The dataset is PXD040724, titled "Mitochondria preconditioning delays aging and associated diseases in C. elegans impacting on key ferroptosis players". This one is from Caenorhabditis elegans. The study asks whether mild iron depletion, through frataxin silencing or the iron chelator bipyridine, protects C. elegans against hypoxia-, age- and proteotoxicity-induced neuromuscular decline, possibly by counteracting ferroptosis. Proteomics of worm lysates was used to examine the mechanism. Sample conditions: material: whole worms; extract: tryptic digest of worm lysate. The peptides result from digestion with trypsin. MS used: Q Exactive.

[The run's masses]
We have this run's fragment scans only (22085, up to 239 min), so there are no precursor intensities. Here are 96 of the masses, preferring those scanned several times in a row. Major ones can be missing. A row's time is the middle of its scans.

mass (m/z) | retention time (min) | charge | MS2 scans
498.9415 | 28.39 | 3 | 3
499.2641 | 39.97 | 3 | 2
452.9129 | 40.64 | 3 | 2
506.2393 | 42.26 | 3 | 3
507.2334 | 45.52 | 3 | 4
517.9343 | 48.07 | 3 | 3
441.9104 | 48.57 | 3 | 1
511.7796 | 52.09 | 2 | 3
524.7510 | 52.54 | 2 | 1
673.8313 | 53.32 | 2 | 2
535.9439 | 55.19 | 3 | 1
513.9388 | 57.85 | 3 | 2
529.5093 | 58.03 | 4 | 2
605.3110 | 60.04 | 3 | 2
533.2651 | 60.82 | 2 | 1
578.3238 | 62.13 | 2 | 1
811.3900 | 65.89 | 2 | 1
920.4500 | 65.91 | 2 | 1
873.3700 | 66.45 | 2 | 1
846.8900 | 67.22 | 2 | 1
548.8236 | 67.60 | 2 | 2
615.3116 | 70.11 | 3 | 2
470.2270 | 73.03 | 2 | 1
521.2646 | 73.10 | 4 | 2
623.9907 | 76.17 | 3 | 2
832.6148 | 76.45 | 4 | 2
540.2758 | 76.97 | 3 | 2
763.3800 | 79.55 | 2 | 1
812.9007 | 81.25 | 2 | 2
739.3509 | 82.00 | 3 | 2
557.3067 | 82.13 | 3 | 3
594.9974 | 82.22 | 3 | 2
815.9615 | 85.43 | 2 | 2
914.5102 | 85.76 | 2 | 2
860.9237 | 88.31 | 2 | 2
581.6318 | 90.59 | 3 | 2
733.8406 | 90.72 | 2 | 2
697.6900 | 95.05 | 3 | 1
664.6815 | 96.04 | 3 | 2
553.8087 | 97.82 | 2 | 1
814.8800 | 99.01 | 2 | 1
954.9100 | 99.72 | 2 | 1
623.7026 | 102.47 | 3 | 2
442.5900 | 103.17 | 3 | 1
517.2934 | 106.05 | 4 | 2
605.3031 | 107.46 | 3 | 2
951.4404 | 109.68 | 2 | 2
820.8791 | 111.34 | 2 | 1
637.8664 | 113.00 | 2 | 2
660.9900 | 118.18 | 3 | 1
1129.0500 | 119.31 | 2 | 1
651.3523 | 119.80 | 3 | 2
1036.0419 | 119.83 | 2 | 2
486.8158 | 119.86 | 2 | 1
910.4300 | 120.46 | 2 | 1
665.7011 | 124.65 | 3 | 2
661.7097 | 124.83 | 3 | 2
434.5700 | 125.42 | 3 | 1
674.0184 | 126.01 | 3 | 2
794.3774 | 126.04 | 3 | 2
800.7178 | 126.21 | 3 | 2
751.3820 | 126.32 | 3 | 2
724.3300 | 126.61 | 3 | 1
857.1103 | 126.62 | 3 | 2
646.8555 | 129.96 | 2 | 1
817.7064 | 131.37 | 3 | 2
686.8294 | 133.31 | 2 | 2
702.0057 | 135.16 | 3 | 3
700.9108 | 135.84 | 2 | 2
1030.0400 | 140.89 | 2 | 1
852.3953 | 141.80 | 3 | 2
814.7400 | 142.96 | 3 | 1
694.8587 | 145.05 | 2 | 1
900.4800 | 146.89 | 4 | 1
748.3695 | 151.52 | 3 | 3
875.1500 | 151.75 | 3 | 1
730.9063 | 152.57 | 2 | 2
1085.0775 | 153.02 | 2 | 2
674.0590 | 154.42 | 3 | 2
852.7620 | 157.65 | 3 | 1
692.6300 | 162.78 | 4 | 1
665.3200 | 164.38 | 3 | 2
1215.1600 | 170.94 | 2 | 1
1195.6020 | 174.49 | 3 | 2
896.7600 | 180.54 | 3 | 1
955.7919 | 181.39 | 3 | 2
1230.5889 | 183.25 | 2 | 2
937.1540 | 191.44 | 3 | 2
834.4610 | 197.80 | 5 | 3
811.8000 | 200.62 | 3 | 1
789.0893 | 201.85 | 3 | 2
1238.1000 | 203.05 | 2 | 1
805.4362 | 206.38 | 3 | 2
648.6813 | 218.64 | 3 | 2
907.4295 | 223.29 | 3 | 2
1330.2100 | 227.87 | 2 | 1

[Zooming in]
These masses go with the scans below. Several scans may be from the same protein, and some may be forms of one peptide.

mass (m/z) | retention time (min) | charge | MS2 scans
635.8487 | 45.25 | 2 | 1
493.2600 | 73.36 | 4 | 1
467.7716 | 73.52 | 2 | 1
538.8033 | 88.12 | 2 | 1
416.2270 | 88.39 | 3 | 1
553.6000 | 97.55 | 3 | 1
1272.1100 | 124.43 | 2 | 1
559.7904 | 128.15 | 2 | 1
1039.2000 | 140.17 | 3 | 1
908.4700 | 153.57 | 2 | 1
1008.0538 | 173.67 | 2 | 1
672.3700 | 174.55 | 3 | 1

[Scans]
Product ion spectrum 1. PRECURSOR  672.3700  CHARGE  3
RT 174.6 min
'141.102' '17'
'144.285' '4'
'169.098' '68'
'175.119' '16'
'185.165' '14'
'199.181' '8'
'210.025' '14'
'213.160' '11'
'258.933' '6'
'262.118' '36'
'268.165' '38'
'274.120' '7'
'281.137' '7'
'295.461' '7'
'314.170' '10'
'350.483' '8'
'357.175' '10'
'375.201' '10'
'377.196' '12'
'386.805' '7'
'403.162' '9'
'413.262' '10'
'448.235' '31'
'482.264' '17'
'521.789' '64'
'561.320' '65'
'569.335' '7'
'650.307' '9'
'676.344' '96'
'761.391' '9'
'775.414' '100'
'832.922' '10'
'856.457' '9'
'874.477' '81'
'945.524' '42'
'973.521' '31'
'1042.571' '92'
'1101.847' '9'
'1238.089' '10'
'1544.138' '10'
Possible peptides:
- VILQDFTGVPAVVDLAAMR	firm
From: Cytoplasmic aconitate hydratase (aco-1, Q23500)
Labelled peaks:
175.119  y1
377.196  y3
448.235  y4
561.320  y5
676.344  y6
775.414  y7
945.524  y9
1042.571  y10
521.789  y10 2+
213.160  b2
569.335  b5
874.477  b8
856.457  b8-H2O
185.165  a2
141.102  internal PA-CO
169.098  internal PA
268.165  internal VPA
274.120  internal AAM
314.170  internal VVD
357.175  internal LQD
482.264  internal PAVVD

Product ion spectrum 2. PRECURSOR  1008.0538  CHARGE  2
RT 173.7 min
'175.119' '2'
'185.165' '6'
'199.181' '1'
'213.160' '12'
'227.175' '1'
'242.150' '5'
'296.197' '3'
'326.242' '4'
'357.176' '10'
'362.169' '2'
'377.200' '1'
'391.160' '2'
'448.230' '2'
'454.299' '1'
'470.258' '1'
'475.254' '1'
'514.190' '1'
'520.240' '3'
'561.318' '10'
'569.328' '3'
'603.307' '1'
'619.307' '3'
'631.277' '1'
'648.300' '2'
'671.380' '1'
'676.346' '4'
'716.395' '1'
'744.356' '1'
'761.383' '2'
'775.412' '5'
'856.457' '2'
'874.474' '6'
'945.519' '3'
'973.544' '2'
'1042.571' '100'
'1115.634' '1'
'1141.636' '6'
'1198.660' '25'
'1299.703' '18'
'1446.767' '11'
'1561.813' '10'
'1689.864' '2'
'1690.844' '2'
Same neutral mass as scan 1, at another charge. The peaks in common include that scan's y1, y3, y4, y5, y6, y7, y9 and y10.
Possible peptides:
- VILQDFTGVPAVVDLAAMR	firm
From: Cytoplasmic aconitate hydratase (aco-1, Q23500)
Labelled peaks:
175.119  y1
377.200  y3
448.230  y4
561.318  y5
676.346  y6
775.412  y7
945.519  y9
1042.571  y10
1198.660  y12
1299.703  y13
1446.767  y14
1561.813  y15
1689.864  y16
213.160  b2
326.242  b3
454.299  b4
569.328  b5
716.395  b6
874.474  b8
973.544  b9
1141.636  b11
856.457  b8-H2O
185.165  a2
199.181  internal IL-CO
227.175  internal IL
242.150  internal LQ
357.176  internal LQD
391.160  internal QDF
470.258  internal ILQD

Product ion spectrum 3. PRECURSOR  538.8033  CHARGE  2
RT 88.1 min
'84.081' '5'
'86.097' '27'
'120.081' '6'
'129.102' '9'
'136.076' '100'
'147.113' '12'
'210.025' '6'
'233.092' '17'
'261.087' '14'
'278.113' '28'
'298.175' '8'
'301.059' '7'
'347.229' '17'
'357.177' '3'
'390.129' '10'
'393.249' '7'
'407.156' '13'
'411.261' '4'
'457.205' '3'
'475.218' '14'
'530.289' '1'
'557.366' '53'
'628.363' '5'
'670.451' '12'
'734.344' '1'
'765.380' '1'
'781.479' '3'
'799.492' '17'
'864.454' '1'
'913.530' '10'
Possible peptides:
- YNELPISIK	firm
From: Cytoplasmic aconitate hydratase (aco-1, Q23500)
Labelled peaks:
147.113  y1
347.229  y3
557.366  y5
670.451  y6
799.492  y7
913.530  y8
278.113  b2
407.156  b3
129.102  y1-H2O
781.479  y7-H2O
261.087  b2-NH3
390.129  b3-NH3
530.289  parent-NH3 2+
298.175  internal PIS
357.177  internal NEL
411.261  internal LPIS
84.081  immonium K-NH3
86.097  immonium L/I
136.076  immonium Y

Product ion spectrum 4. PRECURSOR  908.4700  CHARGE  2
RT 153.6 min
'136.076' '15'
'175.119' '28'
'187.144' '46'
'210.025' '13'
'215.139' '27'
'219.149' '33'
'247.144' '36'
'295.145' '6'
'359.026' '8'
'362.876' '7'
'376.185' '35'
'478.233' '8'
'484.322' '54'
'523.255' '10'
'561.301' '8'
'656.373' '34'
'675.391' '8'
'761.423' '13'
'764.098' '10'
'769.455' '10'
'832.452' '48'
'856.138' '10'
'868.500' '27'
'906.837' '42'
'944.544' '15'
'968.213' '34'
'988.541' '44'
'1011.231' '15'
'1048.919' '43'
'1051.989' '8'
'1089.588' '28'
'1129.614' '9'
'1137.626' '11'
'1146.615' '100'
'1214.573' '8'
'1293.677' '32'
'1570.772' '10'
Possible peptides:
- FVEFFGTGVASLSIADR	firm
From: Cytoplasmic aconitate hydratase (aco-1, Q23500)
Labelled peaks:
175.119  y1
561.301  y5
832.452  y8
988.541  y10
1089.588  y11
1146.615  y12
1293.677  y13
247.144  b2
376.185  b3
523.255  b4
656.373  y6-H2O
219.149  a2
295.145  internal FF

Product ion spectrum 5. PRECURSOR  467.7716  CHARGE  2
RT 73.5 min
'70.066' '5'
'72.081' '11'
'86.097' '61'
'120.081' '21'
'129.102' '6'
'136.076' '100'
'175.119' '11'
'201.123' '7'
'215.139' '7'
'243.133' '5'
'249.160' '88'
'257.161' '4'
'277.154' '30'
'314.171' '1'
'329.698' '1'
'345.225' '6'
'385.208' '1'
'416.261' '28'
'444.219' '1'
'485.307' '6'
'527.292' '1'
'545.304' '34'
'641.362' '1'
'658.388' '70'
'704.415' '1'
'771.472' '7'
Possible peptides:
- YLLEAAVR	firm
From: Cytoplasmic aconitate hydratase (aco-1, Q23500)
Labelled peaks:
175.119  y1
345.225  y3
416.261  y4
545.304  y5
658.388  y6
329.698  y6 2+
771.472  y7
277.154  b2
257.161  y2-NH3
527.292  y5-H2O
641.362  y6-NH3
249.160  a2
215.139  internal LE-CO
243.133  internal LE
314.171  internal LEA
385.208  internal LEAA
72.081  immonium V
86.097  immonium L/I
136.076  immonium Y

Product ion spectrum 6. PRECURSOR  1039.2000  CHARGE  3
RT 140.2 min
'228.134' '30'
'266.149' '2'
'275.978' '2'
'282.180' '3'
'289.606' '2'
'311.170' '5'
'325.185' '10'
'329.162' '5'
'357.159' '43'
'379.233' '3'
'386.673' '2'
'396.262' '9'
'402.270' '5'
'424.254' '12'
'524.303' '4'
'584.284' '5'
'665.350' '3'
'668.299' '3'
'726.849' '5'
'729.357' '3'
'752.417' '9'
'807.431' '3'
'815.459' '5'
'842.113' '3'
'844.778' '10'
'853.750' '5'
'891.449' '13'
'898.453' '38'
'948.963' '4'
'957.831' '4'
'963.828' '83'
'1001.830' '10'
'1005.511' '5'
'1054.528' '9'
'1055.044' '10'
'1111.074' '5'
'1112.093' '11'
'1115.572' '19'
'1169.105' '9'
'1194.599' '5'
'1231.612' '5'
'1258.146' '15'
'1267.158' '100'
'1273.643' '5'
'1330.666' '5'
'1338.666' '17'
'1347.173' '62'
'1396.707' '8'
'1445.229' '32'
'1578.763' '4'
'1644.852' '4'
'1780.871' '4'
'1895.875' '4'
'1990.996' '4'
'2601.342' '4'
Possible peptides:
- INPVC[Carbamidomethyl]PVDLVIDHSVQVDHYGNLEALAK	good
From: Cytoplasmic aconitate hydratase (aco-1, Q23500)
Labelled peaks:
402.270  y4
815.459  y8
1115.572  y10
665.350  y12 2+
1780.871  y16
1054.528  y19 2+
1111.074  y20 2+
228.134  b2
325.185  b3
424.254  b4
584.284  b5
1990.996  y18-H2O
1258.146  y23-NH3 2+
396.262  a4

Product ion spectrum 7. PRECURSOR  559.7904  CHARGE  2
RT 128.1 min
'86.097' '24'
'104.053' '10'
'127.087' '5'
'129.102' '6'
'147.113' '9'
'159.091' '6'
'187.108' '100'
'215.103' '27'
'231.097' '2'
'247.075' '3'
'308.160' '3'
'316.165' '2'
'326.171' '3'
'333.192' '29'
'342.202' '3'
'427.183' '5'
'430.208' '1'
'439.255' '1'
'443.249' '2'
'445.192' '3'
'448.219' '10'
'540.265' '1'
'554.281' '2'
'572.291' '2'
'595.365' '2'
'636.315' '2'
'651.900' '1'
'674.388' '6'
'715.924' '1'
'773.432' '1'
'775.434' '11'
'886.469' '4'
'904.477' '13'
Possible peptides:
- DVETILDWK	firm
From: Cytoplasmic aconitate hydratase (aco-1, Q23500)
Labelled peaks:
147.113  y1
333.192  y2
448.219  y3
674.388  y5
775.434  y6
904.477  y7
215.103  b2
445.192  b4
129.102  y1-H2O
316.165  y2-NH3
430.208  y3-H2O
886.469  y7-H2O
427.183  b4-H2O
540.265  b5-H2O
187.108  a2
231.097  internal ET
342.202  internal ILD
443.249  internal VETI
86.097  immonium L/I
159.091  immonium W

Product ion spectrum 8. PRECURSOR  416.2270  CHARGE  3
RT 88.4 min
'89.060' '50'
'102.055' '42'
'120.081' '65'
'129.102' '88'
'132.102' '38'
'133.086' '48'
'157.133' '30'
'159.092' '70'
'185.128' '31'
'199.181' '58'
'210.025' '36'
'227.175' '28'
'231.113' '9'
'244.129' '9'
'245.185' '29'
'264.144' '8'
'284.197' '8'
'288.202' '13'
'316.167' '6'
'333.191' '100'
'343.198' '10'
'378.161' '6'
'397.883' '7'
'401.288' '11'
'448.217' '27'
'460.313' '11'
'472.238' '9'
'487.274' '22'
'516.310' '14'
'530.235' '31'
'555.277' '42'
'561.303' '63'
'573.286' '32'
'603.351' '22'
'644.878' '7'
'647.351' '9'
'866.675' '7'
Compared with scan 7, the neutral mass is about 128.09 Da heavier. Recurring here: scan 7's y2 and y3. Shifted by that mass: scan 7's b2 to 343.198 (b3 here), b4 to 573.286 (b5 here).
Possible peptides:
- KDVETILDWK	firm
From: Cytoplasmic aconitate hydratase (aco-1, Q23500)
Labelled peaks:
333.191  y2
448.217  y3
561.303  y4
244.129  b2
343.198  b3
472.238  b4
573.286  b5
129.102  y1-H2O
316.167  y2-NH3
555.277  b5-H2O
102.055  immonium E
159.092  immonium W

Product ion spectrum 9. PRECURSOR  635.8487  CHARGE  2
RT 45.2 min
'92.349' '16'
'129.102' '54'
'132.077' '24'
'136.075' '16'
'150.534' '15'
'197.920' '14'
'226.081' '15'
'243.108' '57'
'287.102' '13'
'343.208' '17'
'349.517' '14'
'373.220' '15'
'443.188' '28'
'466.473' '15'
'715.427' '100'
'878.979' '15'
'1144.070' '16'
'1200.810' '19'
Possible peptides:
- NQAEIPFKPAR	good
From: Cytoplasmic aconitate hydratase (aco-1, Q23500)
Labelled peaks:
343.208  y3
715.427  y6
243.108  b2
443.188  b4
226.081  b2-NH3

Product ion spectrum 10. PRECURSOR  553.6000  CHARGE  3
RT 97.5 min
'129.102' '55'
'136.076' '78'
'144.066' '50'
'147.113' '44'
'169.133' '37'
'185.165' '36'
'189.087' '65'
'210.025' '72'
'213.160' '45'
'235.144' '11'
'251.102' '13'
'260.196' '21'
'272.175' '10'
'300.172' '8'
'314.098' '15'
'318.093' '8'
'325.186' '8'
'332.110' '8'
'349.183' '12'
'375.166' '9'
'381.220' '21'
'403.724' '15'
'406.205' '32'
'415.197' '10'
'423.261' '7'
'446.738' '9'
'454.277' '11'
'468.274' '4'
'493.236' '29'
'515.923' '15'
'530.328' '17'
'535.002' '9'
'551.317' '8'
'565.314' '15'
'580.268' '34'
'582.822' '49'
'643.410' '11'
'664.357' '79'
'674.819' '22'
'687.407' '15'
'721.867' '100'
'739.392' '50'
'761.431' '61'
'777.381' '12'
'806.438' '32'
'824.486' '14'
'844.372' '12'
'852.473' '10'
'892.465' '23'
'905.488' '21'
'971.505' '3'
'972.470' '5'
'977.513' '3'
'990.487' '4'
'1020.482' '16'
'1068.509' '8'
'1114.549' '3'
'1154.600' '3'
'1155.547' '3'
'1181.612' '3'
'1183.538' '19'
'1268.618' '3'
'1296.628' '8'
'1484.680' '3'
Possible peptides:
- DTDYTQRVEQYLK	good
From: Cytoplasmic aconitate hydratase (aco-1, Q23500)
Labelled peaks:
147.113  y1
260.196  y2
423.261  y3
551.317  y4
468.274  y7 2+
582.822  y9 2+
664.357  y10 2+
721.867  y11 2+
332.110  b3
129.102  y1-H2O
314.098  b3-H2O
189.087  a2
136.076  immonium Y

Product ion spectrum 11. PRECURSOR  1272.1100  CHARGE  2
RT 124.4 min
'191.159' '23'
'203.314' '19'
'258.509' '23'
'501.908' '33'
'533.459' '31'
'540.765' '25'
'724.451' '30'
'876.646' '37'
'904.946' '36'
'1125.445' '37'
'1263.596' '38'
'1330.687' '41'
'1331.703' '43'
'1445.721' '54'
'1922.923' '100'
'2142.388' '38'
Possible peptides:
- SVGMFVNFTDDSYRPTYTTTLK	tentative
From: Cytoplasmic aconitate hydratase (aco-1, Q23500), if the peptide is right
Labelled peaks:
1330.687  y11
1445.721  y12
904.946  y15 2+
1922.923  y16
1263.596  parent-NH3 2+

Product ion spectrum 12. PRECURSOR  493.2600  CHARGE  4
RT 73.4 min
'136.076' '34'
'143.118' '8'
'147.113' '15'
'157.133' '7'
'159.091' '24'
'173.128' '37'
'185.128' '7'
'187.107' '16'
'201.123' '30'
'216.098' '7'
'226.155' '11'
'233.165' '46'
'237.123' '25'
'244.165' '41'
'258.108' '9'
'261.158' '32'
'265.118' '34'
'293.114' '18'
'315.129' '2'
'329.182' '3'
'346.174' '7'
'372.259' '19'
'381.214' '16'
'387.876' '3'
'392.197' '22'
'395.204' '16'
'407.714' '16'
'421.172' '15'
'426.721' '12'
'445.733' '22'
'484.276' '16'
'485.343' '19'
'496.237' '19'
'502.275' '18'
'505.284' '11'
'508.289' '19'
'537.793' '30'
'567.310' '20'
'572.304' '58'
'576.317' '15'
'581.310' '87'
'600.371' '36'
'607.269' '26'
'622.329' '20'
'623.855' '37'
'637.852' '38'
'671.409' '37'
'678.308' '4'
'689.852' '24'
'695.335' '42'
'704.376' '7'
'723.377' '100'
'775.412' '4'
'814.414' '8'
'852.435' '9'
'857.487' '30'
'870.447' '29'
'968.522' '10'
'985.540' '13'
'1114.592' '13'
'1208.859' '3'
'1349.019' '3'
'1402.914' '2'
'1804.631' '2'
Possible peptides:
- RPHDRVELASLAQDFSK via the M+1 peak	firm
From: Cytoplasmic aconitate hydratase (aco-1, Q23500)
Labelled peaks:
147.113  y1
381.214  y3
496.237  y4
695.335  y6
445.733  b7 2+
502.275  b8 2+
537.793  b9 2+
581.310  b10 2+
387.876  b10 3+
637.852  b11 2+
607.269  y5-NH3
678.308  y6-NH3
187.107  b3-H2O 2+
985.540  b8-H2O
572.304  b10-H2O 2+
315.129  internal AQD

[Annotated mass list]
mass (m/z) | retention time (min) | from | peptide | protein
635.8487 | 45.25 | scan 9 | NQAEIPFKPAR | aco-1
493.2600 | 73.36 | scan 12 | RPHDRVELASLAQDFSK via the M+1 peak | aco-1
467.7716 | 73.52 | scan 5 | YLLEAAVR | aco-1
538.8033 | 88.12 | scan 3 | YNELPISIK | aco-1
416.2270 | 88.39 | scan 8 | KDVETILDWK | aco-1
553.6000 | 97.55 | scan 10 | DTDYTQRVEQYLK | aco-1
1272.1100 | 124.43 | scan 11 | SVGMFVNFTDDSYRPTYTTTLK (uncertain) | aco-1, if the peptide is right
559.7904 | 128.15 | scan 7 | DVETILDWK | aco-1
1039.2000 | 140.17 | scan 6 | INPVC[Carbamidomethyl]PVDLVIDHSVQVDHYGNLEALAK | aco-1
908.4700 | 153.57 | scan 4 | FVEFFGTGVASLSIADR | aco-1
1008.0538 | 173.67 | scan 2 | VILQDFTGVPAVVDLAAMR | aco-1
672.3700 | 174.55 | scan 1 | VILQDFTGVPAVVDLAAMR | aco-1

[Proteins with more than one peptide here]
- Scans 1, 2, 3, 4, 5, 6, 7, 8, 9, 10 and 12: 10 peptides of Cytoplasmic aconitate hydratase (aco-1, Q23500). These scans cover residues 30-46, 56-65, 70-99, 112-139, 276-292, 325-337 and 374-390 of its 887 residues. Scan 11 may belong here too.